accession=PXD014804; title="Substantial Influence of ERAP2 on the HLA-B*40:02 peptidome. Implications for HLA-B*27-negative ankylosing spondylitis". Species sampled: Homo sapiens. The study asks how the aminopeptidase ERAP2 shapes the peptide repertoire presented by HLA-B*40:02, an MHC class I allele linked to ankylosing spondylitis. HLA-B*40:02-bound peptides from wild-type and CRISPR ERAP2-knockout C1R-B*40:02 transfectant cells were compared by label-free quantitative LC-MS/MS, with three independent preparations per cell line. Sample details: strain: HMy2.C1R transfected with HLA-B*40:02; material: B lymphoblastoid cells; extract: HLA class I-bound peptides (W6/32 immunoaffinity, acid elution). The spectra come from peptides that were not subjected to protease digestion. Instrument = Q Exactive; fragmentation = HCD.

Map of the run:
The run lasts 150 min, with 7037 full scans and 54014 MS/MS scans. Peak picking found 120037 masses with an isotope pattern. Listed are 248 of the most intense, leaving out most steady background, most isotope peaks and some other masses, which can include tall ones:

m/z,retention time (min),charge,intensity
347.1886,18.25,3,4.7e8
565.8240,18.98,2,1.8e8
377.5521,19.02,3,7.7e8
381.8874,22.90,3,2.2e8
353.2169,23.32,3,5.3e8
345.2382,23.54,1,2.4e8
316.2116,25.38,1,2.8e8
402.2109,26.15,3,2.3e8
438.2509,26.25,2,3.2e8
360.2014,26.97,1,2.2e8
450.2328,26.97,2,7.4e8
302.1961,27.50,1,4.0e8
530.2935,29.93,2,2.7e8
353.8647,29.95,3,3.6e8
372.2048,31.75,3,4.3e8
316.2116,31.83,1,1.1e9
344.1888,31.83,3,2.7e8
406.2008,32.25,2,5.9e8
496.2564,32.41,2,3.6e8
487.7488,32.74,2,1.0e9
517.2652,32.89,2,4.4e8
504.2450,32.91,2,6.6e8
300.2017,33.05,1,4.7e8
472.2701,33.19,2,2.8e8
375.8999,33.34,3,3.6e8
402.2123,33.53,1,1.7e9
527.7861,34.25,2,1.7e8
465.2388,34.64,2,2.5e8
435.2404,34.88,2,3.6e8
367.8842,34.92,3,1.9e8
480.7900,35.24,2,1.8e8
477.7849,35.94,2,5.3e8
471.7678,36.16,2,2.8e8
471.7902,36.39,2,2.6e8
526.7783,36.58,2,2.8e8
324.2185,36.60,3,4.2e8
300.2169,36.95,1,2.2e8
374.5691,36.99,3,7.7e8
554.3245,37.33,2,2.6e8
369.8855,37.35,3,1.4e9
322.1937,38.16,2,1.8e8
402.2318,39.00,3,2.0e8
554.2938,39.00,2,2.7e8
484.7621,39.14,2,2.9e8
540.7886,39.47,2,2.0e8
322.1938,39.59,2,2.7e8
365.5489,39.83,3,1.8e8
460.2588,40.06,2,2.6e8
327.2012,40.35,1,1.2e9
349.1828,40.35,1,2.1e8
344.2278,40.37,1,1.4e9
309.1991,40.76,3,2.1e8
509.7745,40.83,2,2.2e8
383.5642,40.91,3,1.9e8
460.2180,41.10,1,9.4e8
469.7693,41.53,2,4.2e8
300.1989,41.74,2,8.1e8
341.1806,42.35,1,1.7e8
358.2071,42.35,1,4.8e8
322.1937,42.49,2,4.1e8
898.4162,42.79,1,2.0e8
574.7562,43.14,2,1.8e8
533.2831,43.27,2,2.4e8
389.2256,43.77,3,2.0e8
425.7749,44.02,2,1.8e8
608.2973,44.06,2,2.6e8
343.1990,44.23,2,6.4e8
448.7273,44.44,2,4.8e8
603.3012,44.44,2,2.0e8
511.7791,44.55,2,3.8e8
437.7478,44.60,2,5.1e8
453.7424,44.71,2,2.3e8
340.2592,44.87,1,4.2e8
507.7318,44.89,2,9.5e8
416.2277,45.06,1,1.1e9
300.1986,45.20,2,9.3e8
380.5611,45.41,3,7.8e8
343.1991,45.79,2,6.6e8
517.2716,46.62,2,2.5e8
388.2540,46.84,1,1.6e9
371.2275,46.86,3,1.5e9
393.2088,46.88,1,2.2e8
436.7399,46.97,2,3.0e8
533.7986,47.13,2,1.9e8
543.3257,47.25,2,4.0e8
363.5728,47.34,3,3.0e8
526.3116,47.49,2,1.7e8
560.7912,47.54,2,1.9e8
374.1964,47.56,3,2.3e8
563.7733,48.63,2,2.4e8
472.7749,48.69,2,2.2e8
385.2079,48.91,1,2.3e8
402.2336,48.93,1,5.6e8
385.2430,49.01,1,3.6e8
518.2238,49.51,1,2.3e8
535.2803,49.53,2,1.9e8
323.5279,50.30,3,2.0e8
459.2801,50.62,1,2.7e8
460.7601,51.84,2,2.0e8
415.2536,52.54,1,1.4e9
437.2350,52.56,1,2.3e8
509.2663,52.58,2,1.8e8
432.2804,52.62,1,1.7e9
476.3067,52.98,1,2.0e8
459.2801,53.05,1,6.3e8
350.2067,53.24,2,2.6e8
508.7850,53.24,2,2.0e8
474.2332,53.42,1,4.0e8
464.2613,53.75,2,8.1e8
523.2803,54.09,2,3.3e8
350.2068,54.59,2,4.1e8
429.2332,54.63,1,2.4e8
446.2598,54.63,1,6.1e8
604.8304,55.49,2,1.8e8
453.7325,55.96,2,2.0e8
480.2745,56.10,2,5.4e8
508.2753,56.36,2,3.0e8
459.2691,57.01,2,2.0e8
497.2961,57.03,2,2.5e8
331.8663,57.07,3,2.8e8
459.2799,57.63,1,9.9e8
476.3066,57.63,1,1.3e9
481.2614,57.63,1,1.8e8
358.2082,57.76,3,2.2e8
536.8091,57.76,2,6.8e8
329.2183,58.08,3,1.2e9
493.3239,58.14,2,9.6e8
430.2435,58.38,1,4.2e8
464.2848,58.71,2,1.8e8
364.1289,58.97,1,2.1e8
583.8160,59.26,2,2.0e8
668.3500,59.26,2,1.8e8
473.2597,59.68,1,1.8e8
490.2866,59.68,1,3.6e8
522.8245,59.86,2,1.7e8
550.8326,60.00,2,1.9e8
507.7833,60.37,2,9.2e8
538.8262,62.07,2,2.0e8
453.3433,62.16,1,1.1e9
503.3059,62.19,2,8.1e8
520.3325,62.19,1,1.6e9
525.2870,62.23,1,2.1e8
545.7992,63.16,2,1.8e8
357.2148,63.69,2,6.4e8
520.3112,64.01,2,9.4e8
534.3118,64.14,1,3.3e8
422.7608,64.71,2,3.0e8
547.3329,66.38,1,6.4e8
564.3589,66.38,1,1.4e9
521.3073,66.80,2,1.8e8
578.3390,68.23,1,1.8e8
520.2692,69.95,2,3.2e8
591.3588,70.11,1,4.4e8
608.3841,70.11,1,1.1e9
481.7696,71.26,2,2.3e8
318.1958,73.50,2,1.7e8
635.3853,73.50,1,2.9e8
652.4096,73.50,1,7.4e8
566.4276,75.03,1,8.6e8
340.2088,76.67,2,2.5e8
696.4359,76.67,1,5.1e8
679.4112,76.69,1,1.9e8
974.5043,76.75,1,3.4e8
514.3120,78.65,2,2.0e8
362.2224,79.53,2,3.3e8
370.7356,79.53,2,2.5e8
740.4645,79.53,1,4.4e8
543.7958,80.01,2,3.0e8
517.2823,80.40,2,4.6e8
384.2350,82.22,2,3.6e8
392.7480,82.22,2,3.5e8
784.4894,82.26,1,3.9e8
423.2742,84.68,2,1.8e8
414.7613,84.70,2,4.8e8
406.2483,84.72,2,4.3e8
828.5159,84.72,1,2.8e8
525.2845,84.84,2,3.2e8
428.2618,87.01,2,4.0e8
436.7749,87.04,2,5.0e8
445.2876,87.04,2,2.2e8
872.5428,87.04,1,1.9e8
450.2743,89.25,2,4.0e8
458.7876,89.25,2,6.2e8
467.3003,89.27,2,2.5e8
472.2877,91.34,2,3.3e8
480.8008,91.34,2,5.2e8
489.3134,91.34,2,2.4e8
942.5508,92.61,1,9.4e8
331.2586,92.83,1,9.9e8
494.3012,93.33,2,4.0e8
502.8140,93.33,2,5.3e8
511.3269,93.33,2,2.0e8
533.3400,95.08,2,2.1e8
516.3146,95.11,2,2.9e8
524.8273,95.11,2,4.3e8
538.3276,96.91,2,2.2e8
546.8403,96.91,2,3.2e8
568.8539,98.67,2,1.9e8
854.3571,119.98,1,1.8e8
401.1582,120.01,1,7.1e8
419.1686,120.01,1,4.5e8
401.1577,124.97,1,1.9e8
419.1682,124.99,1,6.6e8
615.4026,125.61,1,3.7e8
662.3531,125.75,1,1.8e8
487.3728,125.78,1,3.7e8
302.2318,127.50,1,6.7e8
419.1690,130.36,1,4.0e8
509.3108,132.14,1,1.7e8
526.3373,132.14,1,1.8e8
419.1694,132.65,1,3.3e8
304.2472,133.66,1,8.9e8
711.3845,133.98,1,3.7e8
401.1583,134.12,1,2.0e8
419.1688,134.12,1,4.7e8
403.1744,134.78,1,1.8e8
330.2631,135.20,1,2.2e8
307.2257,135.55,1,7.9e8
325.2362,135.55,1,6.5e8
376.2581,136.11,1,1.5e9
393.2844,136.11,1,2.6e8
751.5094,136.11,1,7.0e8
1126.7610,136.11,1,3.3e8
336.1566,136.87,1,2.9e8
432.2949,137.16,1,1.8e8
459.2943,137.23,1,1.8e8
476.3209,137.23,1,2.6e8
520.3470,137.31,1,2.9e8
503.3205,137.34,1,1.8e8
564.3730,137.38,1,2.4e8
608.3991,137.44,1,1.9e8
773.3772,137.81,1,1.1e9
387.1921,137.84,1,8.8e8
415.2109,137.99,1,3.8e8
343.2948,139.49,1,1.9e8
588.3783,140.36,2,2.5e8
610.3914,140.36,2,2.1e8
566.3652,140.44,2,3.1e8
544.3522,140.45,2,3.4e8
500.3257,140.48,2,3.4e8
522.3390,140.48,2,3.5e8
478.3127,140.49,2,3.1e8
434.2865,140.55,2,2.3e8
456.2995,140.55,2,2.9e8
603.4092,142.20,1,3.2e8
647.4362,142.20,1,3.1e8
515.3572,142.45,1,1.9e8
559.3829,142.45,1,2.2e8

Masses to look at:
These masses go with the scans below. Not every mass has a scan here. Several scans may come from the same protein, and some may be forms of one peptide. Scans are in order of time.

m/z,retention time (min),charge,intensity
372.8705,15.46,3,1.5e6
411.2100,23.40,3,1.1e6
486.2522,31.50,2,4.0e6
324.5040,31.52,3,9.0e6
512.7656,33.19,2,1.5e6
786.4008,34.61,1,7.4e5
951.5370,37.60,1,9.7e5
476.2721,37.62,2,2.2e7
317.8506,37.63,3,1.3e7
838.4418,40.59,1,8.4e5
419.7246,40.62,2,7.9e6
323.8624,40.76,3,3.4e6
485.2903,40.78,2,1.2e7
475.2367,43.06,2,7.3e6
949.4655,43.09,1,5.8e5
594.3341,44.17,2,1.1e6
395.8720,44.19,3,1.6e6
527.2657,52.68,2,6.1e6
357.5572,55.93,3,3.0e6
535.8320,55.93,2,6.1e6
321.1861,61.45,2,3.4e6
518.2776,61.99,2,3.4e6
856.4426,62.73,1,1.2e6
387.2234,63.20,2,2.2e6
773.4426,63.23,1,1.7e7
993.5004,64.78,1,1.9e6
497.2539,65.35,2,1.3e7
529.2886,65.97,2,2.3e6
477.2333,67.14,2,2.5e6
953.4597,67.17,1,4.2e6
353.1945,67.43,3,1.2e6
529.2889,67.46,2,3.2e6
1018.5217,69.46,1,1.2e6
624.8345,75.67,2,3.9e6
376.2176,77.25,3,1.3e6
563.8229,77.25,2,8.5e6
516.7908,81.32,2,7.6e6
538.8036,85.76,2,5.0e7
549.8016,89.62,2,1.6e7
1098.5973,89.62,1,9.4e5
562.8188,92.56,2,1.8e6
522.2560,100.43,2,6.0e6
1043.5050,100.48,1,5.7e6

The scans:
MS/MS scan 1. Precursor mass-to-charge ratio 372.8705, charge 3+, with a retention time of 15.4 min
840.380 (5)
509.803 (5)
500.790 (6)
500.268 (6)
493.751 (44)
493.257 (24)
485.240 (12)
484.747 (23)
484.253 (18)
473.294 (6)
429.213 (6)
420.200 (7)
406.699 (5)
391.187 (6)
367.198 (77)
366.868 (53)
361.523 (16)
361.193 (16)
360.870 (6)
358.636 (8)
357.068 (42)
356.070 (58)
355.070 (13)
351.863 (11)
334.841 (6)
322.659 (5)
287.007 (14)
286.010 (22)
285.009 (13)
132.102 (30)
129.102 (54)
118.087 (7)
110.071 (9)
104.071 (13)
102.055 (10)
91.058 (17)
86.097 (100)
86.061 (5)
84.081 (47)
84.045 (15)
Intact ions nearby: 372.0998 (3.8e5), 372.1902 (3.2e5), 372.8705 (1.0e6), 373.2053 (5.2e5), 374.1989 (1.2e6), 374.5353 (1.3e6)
Fragment ions: imm(E-H2O) = 84.045 | imm(K-NH3) = 84.081 | imm(L/I) = 86.097 | imm(E) = 102.055 | y1 = 132.102 | parent-H2O³⁺ = 366.868 | parent-NH3³⁺ = 367.198 | b7-H2O²⁺ = 420.200 | b7²⁺ = 429.213 | b8-H2O²⁺ = 484.253 | b8-NH3²⁺ = 484.747 | b8²⁺ = 493.257 | b7-NH3 = 840.380
Proposed sequence: QEKDREAKL
Reliability: 35%

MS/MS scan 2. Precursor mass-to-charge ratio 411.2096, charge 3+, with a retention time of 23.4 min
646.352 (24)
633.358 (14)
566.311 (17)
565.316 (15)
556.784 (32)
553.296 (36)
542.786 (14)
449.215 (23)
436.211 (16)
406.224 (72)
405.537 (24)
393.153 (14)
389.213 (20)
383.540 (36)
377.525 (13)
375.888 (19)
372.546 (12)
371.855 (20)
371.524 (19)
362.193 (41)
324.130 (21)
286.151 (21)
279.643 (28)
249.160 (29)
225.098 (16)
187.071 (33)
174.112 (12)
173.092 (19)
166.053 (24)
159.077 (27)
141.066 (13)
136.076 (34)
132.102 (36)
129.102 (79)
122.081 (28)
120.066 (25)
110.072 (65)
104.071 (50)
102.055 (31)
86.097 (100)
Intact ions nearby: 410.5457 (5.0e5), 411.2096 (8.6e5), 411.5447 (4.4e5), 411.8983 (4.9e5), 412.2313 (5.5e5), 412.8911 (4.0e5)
Fragment ions: imm(L/I) = 86.097 | y1-H2O = 102.055 | imm(H) = 110.072 | y1 = 120.066 | imm(Y) = 136.076 | b2 = 286.151 | parent-NH3³⁺ = 405.537 | b6²⁺ = 436.211 | b3 = 449.215 | b8²⁺ = 556.784 | y5 = 646.352
Proposed sequence: REYHERLQT
Reliability: 99%

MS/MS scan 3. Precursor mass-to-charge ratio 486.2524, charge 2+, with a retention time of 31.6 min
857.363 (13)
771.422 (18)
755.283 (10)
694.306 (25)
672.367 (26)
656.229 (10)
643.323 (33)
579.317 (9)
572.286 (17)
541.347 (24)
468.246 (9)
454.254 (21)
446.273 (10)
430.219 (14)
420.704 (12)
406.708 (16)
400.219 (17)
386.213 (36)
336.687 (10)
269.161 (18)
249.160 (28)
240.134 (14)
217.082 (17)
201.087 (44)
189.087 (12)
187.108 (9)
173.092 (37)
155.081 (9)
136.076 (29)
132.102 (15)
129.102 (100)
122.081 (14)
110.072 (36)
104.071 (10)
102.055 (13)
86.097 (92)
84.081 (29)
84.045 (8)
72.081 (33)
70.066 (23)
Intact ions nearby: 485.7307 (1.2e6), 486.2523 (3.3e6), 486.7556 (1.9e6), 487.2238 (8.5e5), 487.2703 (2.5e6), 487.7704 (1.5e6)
Fragment ions: imm(V) = 72.081 | imm(E-H2O) = 84.045 | imm(K-NH3) = 84.081 | imm(L/I) = 86.097 | imm(E) = 102.055 | imm(H) = 110.072 | y1 = 132.102 | a2 = 173.092 | b2 = 201.087 | y2 = 269.161 | y7²⁺ = 386.213 | b4 = 400.219 | b8²⁺ = 420.704 | parent-CH4SO²⁺ = 454.254 | y5 = 572.286 | y6 = 643.323 | y7 = 771.422
Proposed sequence: AEKAGM(+15.99)VHL
Reliability: 99%

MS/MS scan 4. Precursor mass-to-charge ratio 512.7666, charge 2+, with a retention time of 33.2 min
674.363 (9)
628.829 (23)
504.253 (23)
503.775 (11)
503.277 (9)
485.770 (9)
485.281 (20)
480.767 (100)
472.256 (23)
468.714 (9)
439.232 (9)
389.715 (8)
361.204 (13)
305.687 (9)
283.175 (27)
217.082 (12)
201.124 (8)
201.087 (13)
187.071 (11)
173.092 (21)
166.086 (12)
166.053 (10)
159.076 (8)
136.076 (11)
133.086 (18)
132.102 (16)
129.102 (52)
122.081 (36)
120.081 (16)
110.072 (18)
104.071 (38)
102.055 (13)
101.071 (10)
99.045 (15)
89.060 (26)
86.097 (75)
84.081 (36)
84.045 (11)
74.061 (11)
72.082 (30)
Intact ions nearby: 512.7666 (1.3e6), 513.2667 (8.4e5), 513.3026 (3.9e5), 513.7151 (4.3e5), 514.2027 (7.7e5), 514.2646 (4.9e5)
Fragment ions: imm(E-H2O) = 84.045 | imm(K-NH3) = 84.081 | imm(L/I) = 86.097 | imm(Q) = 101.071 | imm(E) = 102.055 | imm(F) = 120.081 | y1 = 166.086 | parent-CH4SO²⁺ = 480.767 | parent-NH3²⁺ = 504.253 | b5 = 674.363
Proposed sequence: REKLM(+15.99)QGF
Reliability: 90%

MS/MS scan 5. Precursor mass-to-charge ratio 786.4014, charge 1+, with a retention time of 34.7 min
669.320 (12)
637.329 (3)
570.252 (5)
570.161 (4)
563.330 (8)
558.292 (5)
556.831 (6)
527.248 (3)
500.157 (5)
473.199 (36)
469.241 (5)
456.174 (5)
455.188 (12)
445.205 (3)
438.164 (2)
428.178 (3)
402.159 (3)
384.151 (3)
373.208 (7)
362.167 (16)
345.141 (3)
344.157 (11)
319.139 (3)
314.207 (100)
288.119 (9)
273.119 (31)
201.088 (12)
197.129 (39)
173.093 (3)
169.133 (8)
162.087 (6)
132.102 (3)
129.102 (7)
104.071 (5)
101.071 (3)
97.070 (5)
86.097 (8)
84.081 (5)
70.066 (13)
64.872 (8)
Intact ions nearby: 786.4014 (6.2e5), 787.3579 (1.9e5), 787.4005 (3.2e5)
Fragment ions: imm(P) = 70.066 | imm(Q) = 101.071 | int PV-CO = 169.133 | a2 = 173.093 | int PV = 197.129 | b2 = 201.088 | int SGQ = 273.119 | b3 = 288.119 | y3 = 314.207 | b4 = 345.141 | int ESGQ = 402.159 | a5 = 445.205 | b5-H2O = 455.188 | b5-NH3 = 456.174 | b5 = 473.199 | b6 = 570.252 | b7 = 669.320
Proposed sequence: AESGQPVV
Reliability: 98%

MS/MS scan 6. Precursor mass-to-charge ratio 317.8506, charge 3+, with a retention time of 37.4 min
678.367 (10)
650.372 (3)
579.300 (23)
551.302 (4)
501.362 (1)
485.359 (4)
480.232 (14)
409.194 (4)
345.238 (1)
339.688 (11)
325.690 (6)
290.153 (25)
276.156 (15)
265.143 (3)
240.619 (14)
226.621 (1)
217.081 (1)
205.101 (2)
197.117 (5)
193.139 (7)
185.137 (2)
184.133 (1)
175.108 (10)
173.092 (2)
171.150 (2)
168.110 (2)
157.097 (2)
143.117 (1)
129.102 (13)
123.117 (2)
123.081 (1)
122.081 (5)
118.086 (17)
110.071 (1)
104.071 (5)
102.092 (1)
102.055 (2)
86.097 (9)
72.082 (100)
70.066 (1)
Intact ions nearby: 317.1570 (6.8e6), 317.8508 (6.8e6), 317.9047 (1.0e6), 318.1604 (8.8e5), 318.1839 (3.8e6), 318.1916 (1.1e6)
Fragment ions: imm(V) = 72.082 | imm(H) = 110.071 | y1 = 118.086 | y2-H2O = 157.097 | y2 = 175.108 | b3²⁺ = 205.101 | b4²⁺ = 240.619 | b5²⁺ = 290.153 | b6²⁺ = 339.688 | b3 = 409.194 | b4 = 480.232 | a5 = 551.302 | b5 = 579.300 | a6 = 650.372 | b6 = 678.367
Proposed sequence: RDHAVVVGV
Reliability: 99%

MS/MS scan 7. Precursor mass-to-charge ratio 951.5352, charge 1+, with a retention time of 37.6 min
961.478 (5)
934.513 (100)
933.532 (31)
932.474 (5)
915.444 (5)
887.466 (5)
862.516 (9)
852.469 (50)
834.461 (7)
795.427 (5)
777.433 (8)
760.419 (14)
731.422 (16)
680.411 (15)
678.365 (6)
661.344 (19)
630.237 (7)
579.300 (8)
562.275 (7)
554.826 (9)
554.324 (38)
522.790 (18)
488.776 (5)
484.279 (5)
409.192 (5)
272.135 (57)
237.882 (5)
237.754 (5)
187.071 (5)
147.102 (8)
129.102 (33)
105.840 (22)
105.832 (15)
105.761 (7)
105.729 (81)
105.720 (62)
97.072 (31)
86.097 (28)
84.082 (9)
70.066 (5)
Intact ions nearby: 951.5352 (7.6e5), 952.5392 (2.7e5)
Same neutral mass as scan 6, at another charge and at about the same time. Shared peaks include scan 6's b3, b5 and b6.
Fragment ions: b2 = 272.135 | b3 = 409.192 | b5-NH3 = 562.275 | b5 = 579.300 | b6-NH3 = 661.344 | b6 = 678.365 | y7 = 680.411 | b7-NH3 = 760.419 | b7 = 777.433 | y8 = 795.427 | b8 = 834.461 | parent-H2O = 933.532 | parent-NH3 = 934.513
Proposed sequence: RDHAVVVGV
Reliability: 99%

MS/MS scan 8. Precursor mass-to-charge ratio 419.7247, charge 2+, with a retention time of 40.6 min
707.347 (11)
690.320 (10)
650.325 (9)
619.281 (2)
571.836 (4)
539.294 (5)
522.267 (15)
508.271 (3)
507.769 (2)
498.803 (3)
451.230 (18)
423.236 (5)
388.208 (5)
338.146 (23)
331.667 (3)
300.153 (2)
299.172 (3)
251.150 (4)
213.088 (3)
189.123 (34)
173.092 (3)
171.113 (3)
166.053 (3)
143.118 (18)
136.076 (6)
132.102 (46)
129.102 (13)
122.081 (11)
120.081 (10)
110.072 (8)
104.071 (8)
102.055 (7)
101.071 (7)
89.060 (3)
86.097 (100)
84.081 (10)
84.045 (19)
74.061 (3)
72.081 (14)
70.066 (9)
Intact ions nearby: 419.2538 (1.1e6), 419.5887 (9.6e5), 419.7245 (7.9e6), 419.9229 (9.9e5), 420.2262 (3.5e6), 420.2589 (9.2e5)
Fragment ions: imm(E-H2O) = 84.045 | imm(L/I) = 86.097 | imm(Q) = 101.071 | imm(E) = 102.055 | imm(H) = 110.072 | y1 = 132.102 | y2-H2O = 171.113 | a2 = 173.092 | y2 = 189.123 | int HI = 251.150 | y3-H2O = 299.172 | y3-NH3 = 300.153 | b3 = 338.146 | a4 = 423.236 | b4 = 451.230 | b5 = 522.267 | b6 = 650.325 | b7-NH3 = 690.320 | b7 = 707.347
Proposed sequence: AEHIAQGL
Reliability: 99%

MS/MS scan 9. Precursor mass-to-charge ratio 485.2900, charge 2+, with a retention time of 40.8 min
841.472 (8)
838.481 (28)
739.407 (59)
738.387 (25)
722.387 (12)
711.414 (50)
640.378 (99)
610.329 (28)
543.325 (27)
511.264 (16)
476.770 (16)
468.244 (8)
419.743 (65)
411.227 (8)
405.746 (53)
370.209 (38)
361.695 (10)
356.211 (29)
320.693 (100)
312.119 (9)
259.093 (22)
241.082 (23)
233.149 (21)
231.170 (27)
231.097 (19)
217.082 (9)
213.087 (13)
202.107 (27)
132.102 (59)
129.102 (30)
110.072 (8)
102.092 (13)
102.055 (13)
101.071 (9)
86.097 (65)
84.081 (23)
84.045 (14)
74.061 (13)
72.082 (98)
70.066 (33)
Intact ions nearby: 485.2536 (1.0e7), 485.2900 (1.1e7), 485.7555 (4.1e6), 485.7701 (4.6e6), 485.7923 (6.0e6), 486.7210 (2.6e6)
Fragment ions: imm(P) = 70.066 | imm(V) = 72.082 | imm(E-H2O) = 84.045 | imm(K-NH3) = 84.081 | imm(L/I) = 86.097 | imm(E) = 102.055 | y1 = 132.102 | y2 = 231.170 | b6-NH3²⁺ = 361.695 | b6²⁺ = 370.209 | b7-NH3²⁺ = 411.227 | b7²⁺ = 419.743 | a6 = 711.414 | b6-NH3 = 722.387 | b6 = 739.407 | b7 = 838.481 | y7 = 841.472
Proposed sequence: KERPEVVL
Reliability: 85%

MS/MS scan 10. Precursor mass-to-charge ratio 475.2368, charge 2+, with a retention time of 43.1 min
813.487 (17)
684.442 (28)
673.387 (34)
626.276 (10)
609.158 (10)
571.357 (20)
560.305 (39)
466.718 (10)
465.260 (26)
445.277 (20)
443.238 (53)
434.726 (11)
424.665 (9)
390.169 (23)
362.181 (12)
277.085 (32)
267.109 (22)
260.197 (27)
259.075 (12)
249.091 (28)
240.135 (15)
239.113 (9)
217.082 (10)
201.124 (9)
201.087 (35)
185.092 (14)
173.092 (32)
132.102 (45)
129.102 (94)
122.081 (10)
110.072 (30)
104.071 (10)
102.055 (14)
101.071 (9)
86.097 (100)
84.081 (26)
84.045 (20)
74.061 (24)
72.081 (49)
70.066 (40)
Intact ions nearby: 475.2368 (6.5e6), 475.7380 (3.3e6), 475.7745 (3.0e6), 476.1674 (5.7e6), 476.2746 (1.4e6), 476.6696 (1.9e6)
Fragment ions: imm(E-H2O) = 84.045 | imm(K-NH3) = 84.081 | imm(L/I) = 86.097 | imm(Q) = 101.071 | imm(E) = 102.055 | y1 = 132.102 | a2 = 249.091 | b2-H2O = 259.075 | y2 = 260.197 | b2 = 277.085 | b3 = 390.169 | parent-CH4SO²⁺ = 443.238 | y4 = 445.277 | parent-NH3²⁺ = 466.718 | y5 = 560.305 | b6-CH4SO = 626.276 | y6 = 673.387
Proposed sequence: M(+15.99)EIDGQKL
Reliability: 99%

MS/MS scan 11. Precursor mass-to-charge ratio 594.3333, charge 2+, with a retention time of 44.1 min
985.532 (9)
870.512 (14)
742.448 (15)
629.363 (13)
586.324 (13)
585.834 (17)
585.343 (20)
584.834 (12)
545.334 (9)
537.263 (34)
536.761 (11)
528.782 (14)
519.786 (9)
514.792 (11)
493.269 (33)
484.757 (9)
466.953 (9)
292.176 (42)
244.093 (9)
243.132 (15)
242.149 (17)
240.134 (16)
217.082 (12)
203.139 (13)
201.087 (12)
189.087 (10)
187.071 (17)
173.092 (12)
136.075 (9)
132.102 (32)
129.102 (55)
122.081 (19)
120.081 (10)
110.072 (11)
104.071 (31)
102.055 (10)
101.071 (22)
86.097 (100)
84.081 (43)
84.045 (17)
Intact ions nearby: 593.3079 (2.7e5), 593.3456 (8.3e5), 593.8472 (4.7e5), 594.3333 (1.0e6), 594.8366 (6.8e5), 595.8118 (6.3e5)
Fragment ions: imm(E-H2O) = 84.045 | imm(K-NH3) = 84.081 | imm(L/I) = 86.097 | imm(Q) = 101.071 | imm(E) = 102.055 | y1 = 132.102 | y2 = 203.139 | b2-H2O = 240.134 | b9-NH3²⁺ = 484.757 | b9²⁺ = 493.269 | b10-H2O²⁺ = 519.786 | b6 = 629.363 | b7 = 742.448 | b8 = 870.512 | b9 = 985.532
Proposed sequence: KEKSGVIQDAL
Reliability: 99%

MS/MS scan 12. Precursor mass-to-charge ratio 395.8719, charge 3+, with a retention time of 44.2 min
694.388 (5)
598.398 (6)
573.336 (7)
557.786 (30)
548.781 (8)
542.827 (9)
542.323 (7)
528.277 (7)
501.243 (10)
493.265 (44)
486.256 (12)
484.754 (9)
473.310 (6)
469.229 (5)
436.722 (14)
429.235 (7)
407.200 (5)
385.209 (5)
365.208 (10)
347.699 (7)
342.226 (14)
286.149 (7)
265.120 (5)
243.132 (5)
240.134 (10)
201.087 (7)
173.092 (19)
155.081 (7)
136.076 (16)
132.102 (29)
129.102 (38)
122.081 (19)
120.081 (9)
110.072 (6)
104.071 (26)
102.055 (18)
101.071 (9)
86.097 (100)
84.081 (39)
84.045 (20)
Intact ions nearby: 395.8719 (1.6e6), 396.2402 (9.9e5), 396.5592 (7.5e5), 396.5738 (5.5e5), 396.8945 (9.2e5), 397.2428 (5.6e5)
Fragment ions: imm(E-H2O) = 84.045 | imm(L/I) = 86.097 | imm(Q) = 101.071 | imm(E) = 102.055 | y1 = 132.102 | imm(Y) = 136.076 | a2 = 173.092 | b2 = 201.087 | y6²⁺ = 429.235 | y7-NH3²⁺ = 484.754 | y7²⁺ = 493.265 | y8-H2O²⁺ = 548.781 | y8²⁺ = 557.786
Proposed sequence: AEQYRSYRL
Reliability: 99%

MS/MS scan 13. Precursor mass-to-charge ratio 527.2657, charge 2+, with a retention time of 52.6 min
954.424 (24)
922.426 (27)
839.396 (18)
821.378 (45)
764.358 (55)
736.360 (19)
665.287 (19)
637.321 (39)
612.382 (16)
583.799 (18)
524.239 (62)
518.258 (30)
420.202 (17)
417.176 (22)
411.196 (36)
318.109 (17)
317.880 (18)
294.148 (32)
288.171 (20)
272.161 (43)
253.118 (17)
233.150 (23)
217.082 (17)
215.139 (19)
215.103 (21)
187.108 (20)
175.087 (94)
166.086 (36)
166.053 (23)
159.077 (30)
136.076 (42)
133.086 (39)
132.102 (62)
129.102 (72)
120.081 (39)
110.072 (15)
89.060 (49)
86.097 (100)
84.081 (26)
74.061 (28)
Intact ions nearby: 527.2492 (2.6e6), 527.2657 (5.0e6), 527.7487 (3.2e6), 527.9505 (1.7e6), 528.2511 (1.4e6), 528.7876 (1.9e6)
Fragment ions: a1 = 74.061 | imm(L/I) = 86.097 | y1 = 132.102 | imm(Y) = 136.076 | y2-H2O = 215.139 | y2 = 233.150 | y3-H2O = 272.161 | b7²⁺ = 411.196 | parent-H2O²⁺ = 518.258 | b5 = 665.287 | a6 = 736.360 | b6 = 764.358 | b7 = 821.378 | b8 = 922.426
Proposed sequence: TERDYVGTL
Reliability: 99%

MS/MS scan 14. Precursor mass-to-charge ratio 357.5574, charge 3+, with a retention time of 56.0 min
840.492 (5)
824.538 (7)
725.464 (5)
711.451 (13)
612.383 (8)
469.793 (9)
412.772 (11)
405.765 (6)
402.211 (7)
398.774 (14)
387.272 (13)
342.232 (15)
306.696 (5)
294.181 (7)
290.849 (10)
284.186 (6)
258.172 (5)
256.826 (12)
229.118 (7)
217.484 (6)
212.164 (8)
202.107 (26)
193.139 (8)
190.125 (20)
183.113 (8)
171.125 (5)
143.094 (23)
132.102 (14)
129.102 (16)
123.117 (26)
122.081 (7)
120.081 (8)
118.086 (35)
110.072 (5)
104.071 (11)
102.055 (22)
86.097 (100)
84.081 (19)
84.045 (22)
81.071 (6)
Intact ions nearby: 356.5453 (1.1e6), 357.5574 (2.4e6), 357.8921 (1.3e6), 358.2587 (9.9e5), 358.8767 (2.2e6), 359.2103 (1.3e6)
Fragment ions: imm(E-H2O) = 84.045 | imm(K-NH3) = 84.081 | imm(L/I) = 86.097 | imm(E) = 102.055 | y1 = 118.086 | y2-H2O = 229.118 | b5²⁺ = 306.696 | b7²⁺ = 412.772 | b5 = 612.383 | b6 = 711.451 | b7 = 824.538
Proposed sequence: KERVVVLEV
Reliability: 99%

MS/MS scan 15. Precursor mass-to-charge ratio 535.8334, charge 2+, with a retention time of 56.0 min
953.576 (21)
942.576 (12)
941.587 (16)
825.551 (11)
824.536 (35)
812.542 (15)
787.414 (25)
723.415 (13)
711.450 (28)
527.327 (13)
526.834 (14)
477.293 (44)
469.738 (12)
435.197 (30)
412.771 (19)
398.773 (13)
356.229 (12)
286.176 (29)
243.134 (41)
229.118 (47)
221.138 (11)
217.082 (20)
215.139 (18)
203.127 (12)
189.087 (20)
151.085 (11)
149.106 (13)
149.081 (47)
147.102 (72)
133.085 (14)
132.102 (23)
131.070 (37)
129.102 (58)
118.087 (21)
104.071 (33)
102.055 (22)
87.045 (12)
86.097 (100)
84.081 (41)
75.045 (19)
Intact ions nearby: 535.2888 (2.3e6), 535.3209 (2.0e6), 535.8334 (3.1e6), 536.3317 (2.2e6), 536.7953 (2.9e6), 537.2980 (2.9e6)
The same neutral mass as scan 14, in a different charge state and at about the same time. Shared peaks include that scan's b6, b7, b7²⁺ and y1.
Fragment ions: imm(K-NH3) = 84.081 | imm(L/I) = 86.097 | imm(E) = 102.055 | y1 = 118.087 | y2-H2O = 229.118 | b6²⁺ = 356.229 | b7²⁺ = 412.771 | b8²⁺ = 477.293 | b6 = 711.450 | b7 = 824.536 | b8 = 953.576
Proposed sequence: KERVVVLEV
Reliability: 98%

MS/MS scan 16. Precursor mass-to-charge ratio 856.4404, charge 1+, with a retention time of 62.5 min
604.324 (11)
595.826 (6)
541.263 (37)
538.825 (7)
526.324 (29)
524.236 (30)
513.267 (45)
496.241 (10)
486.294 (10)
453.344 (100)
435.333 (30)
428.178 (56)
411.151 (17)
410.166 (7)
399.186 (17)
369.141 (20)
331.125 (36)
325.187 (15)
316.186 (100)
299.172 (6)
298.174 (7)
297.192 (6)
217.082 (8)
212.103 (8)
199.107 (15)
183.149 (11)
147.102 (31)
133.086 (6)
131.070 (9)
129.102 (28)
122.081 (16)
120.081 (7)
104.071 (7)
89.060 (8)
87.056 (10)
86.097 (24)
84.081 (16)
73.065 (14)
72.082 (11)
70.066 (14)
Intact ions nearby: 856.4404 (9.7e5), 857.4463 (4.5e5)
Fragment ions: imm(P) = 70.066 | imm(V) = 72.082 | imm(L/I) = 86.097 | imm(N) = 87.056 | int PT = 199.107 | int NP = 212.103 | b2 = 217.082 | y3-H2O = 298.174 | y3 = 316.186 | int NPL = 325.187 | b3 = 331.125 | b4-H2O = 410.166 | b4-NH3 = 411.151 | b4 = 428.178 | a5 = 513.267 | b5-NH3 = 524.236 | y5 = 526.324 | b5 = 541.263
Proposed sequence: SENPLPTV
Reliability: 95%

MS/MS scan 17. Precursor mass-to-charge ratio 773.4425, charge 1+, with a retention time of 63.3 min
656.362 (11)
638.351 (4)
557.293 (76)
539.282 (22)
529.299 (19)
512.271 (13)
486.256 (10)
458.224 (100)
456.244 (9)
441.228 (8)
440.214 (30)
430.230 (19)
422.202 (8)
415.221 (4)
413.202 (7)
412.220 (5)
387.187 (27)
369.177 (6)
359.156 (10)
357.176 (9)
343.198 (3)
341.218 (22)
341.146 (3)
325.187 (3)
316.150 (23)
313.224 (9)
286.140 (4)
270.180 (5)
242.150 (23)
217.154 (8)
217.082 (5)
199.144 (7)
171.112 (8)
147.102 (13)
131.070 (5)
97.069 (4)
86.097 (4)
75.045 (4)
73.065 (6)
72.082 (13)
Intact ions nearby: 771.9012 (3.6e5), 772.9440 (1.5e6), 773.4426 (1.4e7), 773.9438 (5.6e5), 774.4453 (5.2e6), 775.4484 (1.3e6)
Fragment ions: imm(V) = 72.082 | int VA = 171.112 | y2-H2O = 199.144 | b2 = 217.082 | y2 = 217.154 | int VAA = 242.150 | int AVV = 270.180 | int DVA = 286.140 | b3 = 316.150 | int VAAV = 341.218 | int DVAA = 357.176 | b4-H2O = 369.177 | b4 = 387.187 | a5 = 430.230 | b5-H2O = 440.214 | b5 = 458.224 | a6 = 529.299 | b6-H2O = 539.282 | b6 = 557.293 | b7-H2O = 638.351 | b7 = 656.362
Proposed sequence: TDVAAVVV
Reliability: 95%

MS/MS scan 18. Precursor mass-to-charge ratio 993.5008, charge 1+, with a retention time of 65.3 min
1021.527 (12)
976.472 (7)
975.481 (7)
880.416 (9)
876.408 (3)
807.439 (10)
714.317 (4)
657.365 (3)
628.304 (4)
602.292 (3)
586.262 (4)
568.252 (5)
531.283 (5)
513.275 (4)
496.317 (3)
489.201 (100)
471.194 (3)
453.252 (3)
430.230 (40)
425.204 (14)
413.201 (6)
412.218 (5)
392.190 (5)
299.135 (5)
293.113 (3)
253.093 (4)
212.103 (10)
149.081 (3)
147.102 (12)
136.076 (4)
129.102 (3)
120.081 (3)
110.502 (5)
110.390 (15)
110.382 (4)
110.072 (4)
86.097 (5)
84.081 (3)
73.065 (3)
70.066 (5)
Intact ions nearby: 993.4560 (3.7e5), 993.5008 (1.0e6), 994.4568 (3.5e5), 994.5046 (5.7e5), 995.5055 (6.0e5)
Fragment ions: imm(L/I) = 86.097 | imm(F) = 120.081 | b5 = 513.275 | b6 = 628.304 | y7 = 807.439 | parent-H2O = 975.481 | parent-NH3 = 976.472
Proposed sequence: GEAVRDFSL
Reliability: 90%

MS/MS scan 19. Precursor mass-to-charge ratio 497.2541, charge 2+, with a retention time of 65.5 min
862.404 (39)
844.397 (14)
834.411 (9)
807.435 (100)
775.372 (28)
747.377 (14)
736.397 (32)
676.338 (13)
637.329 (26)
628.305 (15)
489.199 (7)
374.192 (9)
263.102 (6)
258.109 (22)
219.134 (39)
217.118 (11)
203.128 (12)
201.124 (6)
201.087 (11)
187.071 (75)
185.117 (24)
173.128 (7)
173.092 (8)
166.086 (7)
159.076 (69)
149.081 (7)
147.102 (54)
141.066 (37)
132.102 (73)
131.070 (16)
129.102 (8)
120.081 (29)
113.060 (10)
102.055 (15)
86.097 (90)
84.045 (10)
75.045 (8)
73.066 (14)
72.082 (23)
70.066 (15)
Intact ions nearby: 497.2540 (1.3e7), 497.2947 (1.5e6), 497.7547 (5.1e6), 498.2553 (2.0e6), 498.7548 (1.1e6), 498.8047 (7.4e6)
Fragment ions: imm(V) = 72.082 | imm(E-H2O) = 84.045 | imm(L/I) = 86.097 | imm(E) = 102.055 | imm(F) = 120.081 | y1 = 132.102 | a2 = 159.076 | int EA-CO = 173.092 | b2 = 187.071 | int EA = 201.087 | y2-H2O = 201.124 | y2 = 219.134 | b3 = 258.109 | int DF = 263.102 | b6 = 628.305 | y5 = 637.329 | y6 = 736.397 | a7 = 747.377 | b7 = 775.372 | y7 = 807.435 | a8 = 834.411 | b8-H2O = 844.397 | b8 = 862.404
Proposed sequence: GEAVRDFSL
Reliability: 99%

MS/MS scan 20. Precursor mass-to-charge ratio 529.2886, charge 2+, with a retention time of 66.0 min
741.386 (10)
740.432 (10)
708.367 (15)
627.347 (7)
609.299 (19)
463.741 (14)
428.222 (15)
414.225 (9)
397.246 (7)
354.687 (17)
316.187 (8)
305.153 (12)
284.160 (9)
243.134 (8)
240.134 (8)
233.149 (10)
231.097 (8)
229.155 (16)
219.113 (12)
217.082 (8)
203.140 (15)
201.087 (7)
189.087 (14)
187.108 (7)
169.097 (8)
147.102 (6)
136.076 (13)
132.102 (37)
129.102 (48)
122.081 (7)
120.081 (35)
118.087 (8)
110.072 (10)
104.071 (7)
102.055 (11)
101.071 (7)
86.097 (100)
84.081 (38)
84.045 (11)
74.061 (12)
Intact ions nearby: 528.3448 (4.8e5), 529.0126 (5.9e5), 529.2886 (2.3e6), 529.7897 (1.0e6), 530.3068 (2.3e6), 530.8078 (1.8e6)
Fragment ions: imm(E-H2O) = 84.045 | imm(K-NH3) = 84.081 | imm(L/I) = 86.097 | imm(E) = 102.055 | imm(H) = 110.072 | imm(F) = 120.081 | y1 = 132.102 | y2 = 203.140 | int FA = 219.113 | b2-H2O = 240.134 | b5²⁺ = 305.153 | b6²⁺ = 354.687 | b7²⁺ = 428.222 | b8²⁺ = 463.741 | b5 = 609.299 | b6 = 708.367
Proposed sequence: KEDVHVFAL
Reliability: 98%

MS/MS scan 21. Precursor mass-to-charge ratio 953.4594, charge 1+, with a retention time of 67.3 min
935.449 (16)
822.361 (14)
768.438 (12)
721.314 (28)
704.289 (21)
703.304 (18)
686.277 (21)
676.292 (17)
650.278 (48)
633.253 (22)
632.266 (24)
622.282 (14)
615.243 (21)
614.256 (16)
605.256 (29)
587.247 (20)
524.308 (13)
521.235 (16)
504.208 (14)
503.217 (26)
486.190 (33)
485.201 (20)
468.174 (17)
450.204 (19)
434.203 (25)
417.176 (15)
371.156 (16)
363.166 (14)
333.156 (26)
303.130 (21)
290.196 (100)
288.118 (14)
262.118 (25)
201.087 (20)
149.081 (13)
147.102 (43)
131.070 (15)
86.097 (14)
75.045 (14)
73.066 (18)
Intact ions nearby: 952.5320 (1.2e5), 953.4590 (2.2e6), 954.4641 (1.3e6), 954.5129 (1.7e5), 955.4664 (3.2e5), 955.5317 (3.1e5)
Fragment ions: imm(L/I) = 86.097 | b2 = 201.087 | b3 = 288.118 | int STN = 303.130 | int NFA = 333.156 | int TNF = 363.166 | b4-H2O = 371.156 | int TNFA = 434.203 | b5-H2O = 485.201 | b5 = 503.217 | a6 = 622.282 | b6-H2O = 632.266 | b6-NH3 = 633.253 | b6 = 650.278 | b7-H2O = 703.304 | b7-NH3 = 704.289 | b7 = 721.314 | b8 = 822.361 | parent-H2O = 935.449
Proposed sequence: AESTNFATL
Reliability: 99%

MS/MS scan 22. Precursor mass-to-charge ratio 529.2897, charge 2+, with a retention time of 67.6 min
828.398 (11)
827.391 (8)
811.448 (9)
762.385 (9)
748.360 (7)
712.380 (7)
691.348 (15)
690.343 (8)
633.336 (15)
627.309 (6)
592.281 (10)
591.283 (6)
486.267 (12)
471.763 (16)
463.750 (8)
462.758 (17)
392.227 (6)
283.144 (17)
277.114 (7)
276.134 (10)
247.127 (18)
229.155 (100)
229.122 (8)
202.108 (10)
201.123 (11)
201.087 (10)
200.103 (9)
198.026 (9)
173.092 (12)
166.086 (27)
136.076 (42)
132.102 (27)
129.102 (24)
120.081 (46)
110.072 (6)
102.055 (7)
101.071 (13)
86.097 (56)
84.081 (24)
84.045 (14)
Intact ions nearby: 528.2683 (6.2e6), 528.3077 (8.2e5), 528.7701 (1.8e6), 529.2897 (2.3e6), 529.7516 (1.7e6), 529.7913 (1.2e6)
Fragment ions: imm(E-H2O) = 84.045 | imm(K-NH3) = 84.081 | imm(L/I) = 86.097 | imm(E) = 102.055 | imm(H) = 110.072 | imm(F) = 120.081 | y1 = 132.102 | y2-H2O = 229.122 | y2 = 247.127 | b6 = 712.380 | b7 = 811.448
Proposed sequence: GEKHLFVDL
Reliability: 90%

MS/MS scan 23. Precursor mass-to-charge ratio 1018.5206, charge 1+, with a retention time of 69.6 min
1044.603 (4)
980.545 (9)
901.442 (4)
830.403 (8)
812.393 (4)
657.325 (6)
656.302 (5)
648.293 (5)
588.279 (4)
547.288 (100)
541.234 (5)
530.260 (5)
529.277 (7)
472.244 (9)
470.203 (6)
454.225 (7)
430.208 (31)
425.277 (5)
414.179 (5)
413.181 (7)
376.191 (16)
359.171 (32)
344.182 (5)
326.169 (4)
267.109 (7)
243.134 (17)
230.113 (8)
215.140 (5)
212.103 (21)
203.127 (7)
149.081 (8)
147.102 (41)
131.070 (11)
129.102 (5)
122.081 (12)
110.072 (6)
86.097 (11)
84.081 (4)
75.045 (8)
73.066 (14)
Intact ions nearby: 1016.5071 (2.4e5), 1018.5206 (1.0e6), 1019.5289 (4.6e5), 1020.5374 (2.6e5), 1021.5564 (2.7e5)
Fragment ions: imm(L/I) = 86.097 | a2 = 215.140 | b2 = 243.134 | b3 = 344.182 | int PNF = 359.171 | int PNFA = 430.208 | b4-H2O = 454.225 | b4 = 472.244 | y5-NH3 = 530.260 | y5 = 547.288 | b7-H2O = 812.393 | b7 = 830.403 | b8 = 901.442
Proposed sequence: IETQPNFAV
Reliability: 99%

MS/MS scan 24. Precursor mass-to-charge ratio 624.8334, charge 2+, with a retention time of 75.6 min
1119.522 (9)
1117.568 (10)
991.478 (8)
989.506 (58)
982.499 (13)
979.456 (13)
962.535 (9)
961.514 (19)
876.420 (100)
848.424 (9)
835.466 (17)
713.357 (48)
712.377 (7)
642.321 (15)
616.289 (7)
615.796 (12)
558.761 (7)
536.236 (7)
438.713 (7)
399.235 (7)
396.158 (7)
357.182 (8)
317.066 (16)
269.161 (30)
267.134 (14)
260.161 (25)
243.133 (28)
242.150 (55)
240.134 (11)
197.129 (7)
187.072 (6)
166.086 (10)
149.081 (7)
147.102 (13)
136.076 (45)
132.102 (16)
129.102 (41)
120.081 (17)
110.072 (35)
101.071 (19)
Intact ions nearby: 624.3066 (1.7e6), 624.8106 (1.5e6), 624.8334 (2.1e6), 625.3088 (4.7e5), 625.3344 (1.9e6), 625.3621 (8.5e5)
Fragment ions: imm(Q) = 101.071 | y1 = 132.102 | imm(Y) = 136.076 | int DA = 187.072 | y2-H2O = 242.150 | y2-NH3 = 243.133 | y2 = 260.161 | b6²⁺ = 357.182 | b3 = 399.235 | b7²⁺ = 438.713 | b5 = 642.321 | b6 = 713.357 | a7 = 848.424 | b7 = 876.420 | a8 = 961.514 | b8 = 989.506 | b9 = 1117.568
Proposed sequence: REIQDAYLQL
Reliability: 99%

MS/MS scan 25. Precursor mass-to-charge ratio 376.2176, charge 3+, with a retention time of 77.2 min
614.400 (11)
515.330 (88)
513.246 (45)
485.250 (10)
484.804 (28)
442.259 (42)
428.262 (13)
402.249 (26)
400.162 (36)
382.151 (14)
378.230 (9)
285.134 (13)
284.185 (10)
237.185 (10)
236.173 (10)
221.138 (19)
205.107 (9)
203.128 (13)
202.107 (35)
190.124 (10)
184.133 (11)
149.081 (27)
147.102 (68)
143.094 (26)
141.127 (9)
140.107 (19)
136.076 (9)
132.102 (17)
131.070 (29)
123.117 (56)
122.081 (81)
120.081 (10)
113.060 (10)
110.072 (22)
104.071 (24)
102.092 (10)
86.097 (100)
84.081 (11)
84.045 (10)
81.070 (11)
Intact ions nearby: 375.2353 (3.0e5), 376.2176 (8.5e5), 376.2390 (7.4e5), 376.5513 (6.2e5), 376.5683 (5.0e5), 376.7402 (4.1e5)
Fragment ions: imm(L/I) = 86.097 | imm(H) = 110.072 | imm(F) = 120.081 | y1 = 132.102 | b2 = 285.134 | b3-H2O = 382.151 | b3 = 400.162 | y3 = 402.249 | a4 = 485.250 | b4 = 513.246 | y4 = 515.330 | y5 = 614.400
Proposed sequence: HFDIVIRNL
Reliability: 99%

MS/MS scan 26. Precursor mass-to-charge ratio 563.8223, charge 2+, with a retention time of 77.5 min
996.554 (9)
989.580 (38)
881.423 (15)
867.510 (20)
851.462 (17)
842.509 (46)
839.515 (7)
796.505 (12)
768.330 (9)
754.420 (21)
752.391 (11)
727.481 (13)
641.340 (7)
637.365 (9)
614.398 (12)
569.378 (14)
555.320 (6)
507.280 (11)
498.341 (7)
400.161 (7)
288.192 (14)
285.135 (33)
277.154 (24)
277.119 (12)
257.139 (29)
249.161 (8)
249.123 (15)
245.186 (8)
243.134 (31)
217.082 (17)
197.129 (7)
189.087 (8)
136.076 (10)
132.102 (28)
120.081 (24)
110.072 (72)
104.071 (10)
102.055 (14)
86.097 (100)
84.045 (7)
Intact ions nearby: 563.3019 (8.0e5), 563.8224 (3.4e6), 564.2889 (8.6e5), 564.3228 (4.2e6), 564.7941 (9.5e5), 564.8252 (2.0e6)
Same neutral mass as scan 25, in a different charge state and at about the same time. Recurring here: that scan's b2, b3, y1 and y5.
Fragment ions: imm(L/I) = 86.097 | imm(H) = 110.072 | imm(F) = 120.081 | y1 = 132.102 | a2 = 257.139 | b2 = 285.135 | b3 = 400.161 | y5 = 614.398 | y6 = 727.481 | y7 = 842.509 | y8 = 989.580
Proposed sequence: HFDIVIRNL
Reliability: 99%

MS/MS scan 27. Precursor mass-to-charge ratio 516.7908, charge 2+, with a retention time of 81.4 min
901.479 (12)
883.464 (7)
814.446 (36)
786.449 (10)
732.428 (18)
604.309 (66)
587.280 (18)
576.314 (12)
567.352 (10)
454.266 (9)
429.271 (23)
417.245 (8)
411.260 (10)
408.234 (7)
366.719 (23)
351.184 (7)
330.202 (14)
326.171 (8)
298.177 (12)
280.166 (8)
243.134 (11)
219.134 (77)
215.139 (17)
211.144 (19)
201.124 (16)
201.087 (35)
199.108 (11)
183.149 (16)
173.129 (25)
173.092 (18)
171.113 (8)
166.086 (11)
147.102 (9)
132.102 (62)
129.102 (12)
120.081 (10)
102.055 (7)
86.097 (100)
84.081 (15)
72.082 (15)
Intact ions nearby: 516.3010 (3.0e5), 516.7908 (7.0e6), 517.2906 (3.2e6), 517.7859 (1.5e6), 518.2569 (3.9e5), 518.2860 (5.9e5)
Fragment ions: imm(V) = 72.082 | imm(K-NH3) = 84.081 | imm(L/I) = 86.097 | imm(F) = 120.081 | y1 = 132.102 | int PL-CO = 183.149 | y2-H2O = 201.124 | int PL = 211.144 | y2 = 219.134 | int PLS-H2O = 280.166 | int PLS = 298.177 | b6²⁺ = 351.184 | y4-H2O = 411.260 | y4 = 429.271 | a5 = 576.314 | b5-NH3 = 587.280 | b5 = 604.309 | a7 = 786.449 | b7 = 814.446 | b8-H2O = 883.464 | b8 = 901.479
Proposed sequence: KDFNVPLSI
Reliability: 99%

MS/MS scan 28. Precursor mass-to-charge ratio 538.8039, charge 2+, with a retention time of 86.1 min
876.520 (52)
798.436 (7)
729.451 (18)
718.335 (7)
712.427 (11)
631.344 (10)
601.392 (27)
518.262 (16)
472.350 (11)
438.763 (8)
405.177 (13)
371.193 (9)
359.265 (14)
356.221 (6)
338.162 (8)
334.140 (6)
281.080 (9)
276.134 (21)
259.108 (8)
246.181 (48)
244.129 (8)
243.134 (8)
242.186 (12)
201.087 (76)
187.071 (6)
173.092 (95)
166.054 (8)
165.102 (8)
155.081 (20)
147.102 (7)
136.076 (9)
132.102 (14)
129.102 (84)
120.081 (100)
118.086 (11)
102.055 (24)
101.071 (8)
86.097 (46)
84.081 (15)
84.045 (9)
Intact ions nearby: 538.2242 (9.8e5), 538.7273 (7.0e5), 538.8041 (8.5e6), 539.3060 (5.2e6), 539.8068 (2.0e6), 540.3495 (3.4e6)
Fragment ions: imm(E-H2O) = 84.045 | imm(K-NH3) = 84.081 | imm(L/I) = 86.097 | imm(Q) = 101.071 | imm(E) = 102.055 | y1 = 118.086 | imm(F) = 120.081 | a2 = 173.092 | b2 = 201.087 | int LK = 242.186 | int EL = 243.134 | y2 = 246.181 | int FQ = 276.134 | y6-H2O²⁺ = 356.221 | y3 = 359.265 | int QEL = 371.193 | int EFQ = 405.177 | y7²⁺ = 438.763 | y4 = 472.350 | int FQEL = 518.262 | y5 = 601.392 | y6-NH3 = 712.427 | b6 = 718.335 | y6 = 729.451 | y7 = 876.520
Proposed sequence: AEFQELLKV
Reliability: 99%

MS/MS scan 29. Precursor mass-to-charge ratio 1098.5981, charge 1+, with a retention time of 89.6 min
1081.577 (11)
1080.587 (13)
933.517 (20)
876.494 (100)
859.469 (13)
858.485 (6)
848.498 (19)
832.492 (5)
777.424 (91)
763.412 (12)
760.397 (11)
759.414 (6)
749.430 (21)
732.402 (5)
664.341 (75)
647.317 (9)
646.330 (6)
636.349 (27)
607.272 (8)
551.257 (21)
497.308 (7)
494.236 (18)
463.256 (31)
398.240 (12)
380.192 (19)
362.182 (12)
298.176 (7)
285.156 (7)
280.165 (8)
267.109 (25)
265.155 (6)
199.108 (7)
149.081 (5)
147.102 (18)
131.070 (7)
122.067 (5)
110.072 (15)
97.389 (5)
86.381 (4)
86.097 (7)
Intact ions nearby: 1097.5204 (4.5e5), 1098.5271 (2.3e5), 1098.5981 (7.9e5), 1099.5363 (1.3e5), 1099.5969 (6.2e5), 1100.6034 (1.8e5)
Fragment ions: imm(L/I) = 86.097 | imm(H) = 110.072 | b2 = 267.109 | int ING = 285.156 | b3 = 380.192 | int INGL = 398.240 | b4 = 494.236 | b5 = 551.257 | a6 = 636.349 | b6-H2O = 646.330 | b6-NH3 = 647.317 | b6 = 664.341 | a7 = 749.430 | b7-H2O = 759.414 | b7-NH3 = 760.397 | b7 = 777.424 | y8 = 832.492 | a8 = 848.498 | b8-H2O = 858.485 | b8-NH3 = 859.469 | b8 = 876.494 | b9 = 933.517 | parent-H2O = 1080.587 | parent-NH3 = 1081.577
Proposed sequence: HEINGLLVGF
Reliability: 99%

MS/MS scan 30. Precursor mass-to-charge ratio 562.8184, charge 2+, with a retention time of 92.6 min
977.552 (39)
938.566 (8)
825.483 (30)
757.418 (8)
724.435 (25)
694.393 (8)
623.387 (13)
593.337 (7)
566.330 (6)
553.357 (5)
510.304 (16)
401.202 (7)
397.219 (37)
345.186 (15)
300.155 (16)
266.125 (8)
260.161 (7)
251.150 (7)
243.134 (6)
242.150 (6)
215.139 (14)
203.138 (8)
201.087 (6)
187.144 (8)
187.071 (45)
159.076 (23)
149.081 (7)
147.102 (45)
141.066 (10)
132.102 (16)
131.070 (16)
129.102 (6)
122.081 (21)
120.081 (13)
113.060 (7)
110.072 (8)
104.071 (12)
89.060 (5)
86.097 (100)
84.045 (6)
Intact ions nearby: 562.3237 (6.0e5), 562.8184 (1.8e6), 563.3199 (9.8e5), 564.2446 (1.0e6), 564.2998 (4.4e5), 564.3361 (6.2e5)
Fragment ions: imm(E-H2O) = 84.045 | imm(L/I) = 86.097 | imm(H) = 110.072 | y1 = 132.102 | a2 = 159.076 | b2 = 187.071 | int LT-CO = 187.144 | int LT = 215.139 | y2-H2O = 242.150 | y2-NH3 = 243.134 | int IH = 251.150 | y2 = 260.161 | int HQ = 266.125 | b3 = 300.155 | y3 = 397.219 | b4 = 401.202 | y4 = 510.304 | y5 = 623.387 | y6 = 724.435 | y7 = 825.483 | y8 = 938.566
Proposed sequence: GELTTLIHQL
Reliability: 99%

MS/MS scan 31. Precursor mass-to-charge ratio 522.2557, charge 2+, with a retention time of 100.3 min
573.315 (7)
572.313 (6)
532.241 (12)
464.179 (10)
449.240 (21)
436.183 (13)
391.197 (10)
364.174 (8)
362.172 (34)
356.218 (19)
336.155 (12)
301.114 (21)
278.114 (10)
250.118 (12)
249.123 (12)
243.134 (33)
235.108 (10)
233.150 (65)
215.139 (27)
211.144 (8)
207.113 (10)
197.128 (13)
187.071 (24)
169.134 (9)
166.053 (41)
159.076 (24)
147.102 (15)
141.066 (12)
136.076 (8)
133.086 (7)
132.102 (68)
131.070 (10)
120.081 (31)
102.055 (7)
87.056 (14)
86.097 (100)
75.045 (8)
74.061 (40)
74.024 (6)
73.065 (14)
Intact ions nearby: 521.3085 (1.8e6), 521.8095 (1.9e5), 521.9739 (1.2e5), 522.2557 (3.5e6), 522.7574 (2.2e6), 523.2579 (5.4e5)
Fragment ions: imm(T) = 74.061 | imm(L/I) = 86.097 | imm(N) = 87.056 | imm(E) = 102.055 | imm(F) = 120.081 | y1 = 132.102 | imm(Y) = 136.076 | a2 = 159.076 | b2 = 187.071 | int SF-CO = 207.113 | y2-H2O = 215.139 | y2 = 233.150 | int SF = 235.108 | int FT = 249.123 | int NY-CO = 250.118 | int NY = 278.114 | b3 = 301.114 | int SFT = 336.155 | int NYL = 391.197 | a4 = 436.183 | y4-H2O = 449.240 | b4 = 464.179
Proposed sequence: GENYLSFTL
Reliability: 99%

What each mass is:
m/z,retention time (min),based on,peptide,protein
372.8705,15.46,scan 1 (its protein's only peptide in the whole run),QEKDREAKL (only a guess),"POLR3D, if the peptide is right (rests on one peptide)"
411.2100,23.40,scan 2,REYHERLQT,HAT1
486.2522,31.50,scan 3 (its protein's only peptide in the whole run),AEKAGM(+15.99)VHL,OMA1 (rests on one peptide)
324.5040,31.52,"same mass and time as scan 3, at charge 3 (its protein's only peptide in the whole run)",AEKAGM(+15.99)VHL,OMA1 (rests on one peptide)
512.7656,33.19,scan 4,REKLM(+15.99)QGF,HAT1
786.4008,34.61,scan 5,AESGQPVV,CEP20
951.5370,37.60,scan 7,RDHAVVVGV,FBLL1 (or a close relative)
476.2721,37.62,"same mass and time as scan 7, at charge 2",RDHAVVVGV,FBLL1 (or a close relative)
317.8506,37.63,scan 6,RDHAVVVGV,FBLL1 (or a close relative)
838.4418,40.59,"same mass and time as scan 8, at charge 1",AEHIAQGL,BTK
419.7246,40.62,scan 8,AEHIAQGL,BTK
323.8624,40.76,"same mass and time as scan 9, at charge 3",KERPEVVL,IP6K2
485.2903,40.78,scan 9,KERPEVVL,IP6K2
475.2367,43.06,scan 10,M(+15.99)EIDGQKL,SMARCB1
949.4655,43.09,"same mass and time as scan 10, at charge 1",M(+15.99)EIDGQKL,SMARCB1
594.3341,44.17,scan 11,KEKSGVIQDAL,KTN1
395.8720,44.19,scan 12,AEQYRSYRL,HAT1
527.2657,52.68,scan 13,TERDYVGTL,PREX1 (or a close relative)
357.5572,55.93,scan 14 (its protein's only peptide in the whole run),KERVVVLEV,USP19 (rests on one peptide)
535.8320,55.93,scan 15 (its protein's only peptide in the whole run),KERVVVLEV,USP19 (rests on one peptide)
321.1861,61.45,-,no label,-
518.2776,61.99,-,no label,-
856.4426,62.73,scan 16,SENPLPTV,SMARCB1
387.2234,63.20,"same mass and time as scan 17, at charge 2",TDVAAVVV,SORL1
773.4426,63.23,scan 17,TDVAAVVV,SORL1
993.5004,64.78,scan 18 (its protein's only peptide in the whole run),GEAVRDFSL,TRPM2 (rests on one peptide)
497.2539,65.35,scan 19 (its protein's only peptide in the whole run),GEAVRDFSL,TRPM2 (rests on one peptide)
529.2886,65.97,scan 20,KEDVHVFAL,PRIMPOL
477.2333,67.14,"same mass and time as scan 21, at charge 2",AESTNFATL,KDM4B
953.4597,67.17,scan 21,AESTNFATL,KDM4B
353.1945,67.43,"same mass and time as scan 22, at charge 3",GEKHLFVDL,PRIMPOL
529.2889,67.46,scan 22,GEKHLFVDL,PRIMPOL
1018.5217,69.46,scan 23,IETQPNFAV,OGT
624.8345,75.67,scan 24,REIQDAYLQL,PREX1
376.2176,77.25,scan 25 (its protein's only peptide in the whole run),HFDIVIRNL,PUS7L (rests on one peptide)
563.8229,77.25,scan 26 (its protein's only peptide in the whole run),HFDIVIRNL,PUS7L (rests on one peptide)
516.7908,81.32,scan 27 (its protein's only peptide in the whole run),KDFNVPLSI,PDLIM7 (rests on one peptide)
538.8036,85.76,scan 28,AEFQELLKV,MIX23
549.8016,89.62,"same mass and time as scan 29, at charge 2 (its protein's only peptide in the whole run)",HEINGLLVGF,NTHL1 (rests on one peptide)
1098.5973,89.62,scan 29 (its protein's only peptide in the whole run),HEINGLLVGF,NTHL1 (rests on one peptide)
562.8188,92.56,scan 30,GELTTLIHQL,KTN1
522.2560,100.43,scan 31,GENYLSFTL,SORL1
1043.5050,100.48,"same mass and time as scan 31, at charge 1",GENYLSFTL,SORL1

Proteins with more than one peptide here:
- Scans 2, 4 and 12: 3 peptides of Histone acetyltransferase type B catalytic subunit (HAT1, O14929). These scans cover residues 172-180, 302-309 and 345-353 of its 419 residues.
- Scans 10 and 16: 2 peptides of SWI/SNF-related matrix-associated actin-dependent regulator of chromatin subfamily B member 1 (SMARCB1, Q12824). These scans cover residues 193-200 and 329-336 of its 385 residues.
- Scans 11 and 30: 2 peptides of Kinectin (KTN1, Q86UP2). These scans cover residues 309-319 and 325-334 of its 1357 residues.
- Scans 13 and 24: 2 peptides of Phosphatidylinositol 3,4,5-trisphosphate-dependent Rac exchanger 1 protein (PREX1, Q8TCU6). These scans cover residues 60-68 and 1073-1082 of its 1659 residues. 1 of the peptides could also come from a close relative.
- Scans 17 and 31: 2 peptides of Sortilin-related receptor (SORL1, Q92673). These scans cover residues 1759-1767 and 2134-2141 of its 2214 residues.
- Scans 20 and 22: 2 peptides of DNA-directed primase/polymerase protein (PRIMPOL, Q96LW4). These scans cover residues 59-67 and 273-281 of its 560 residues.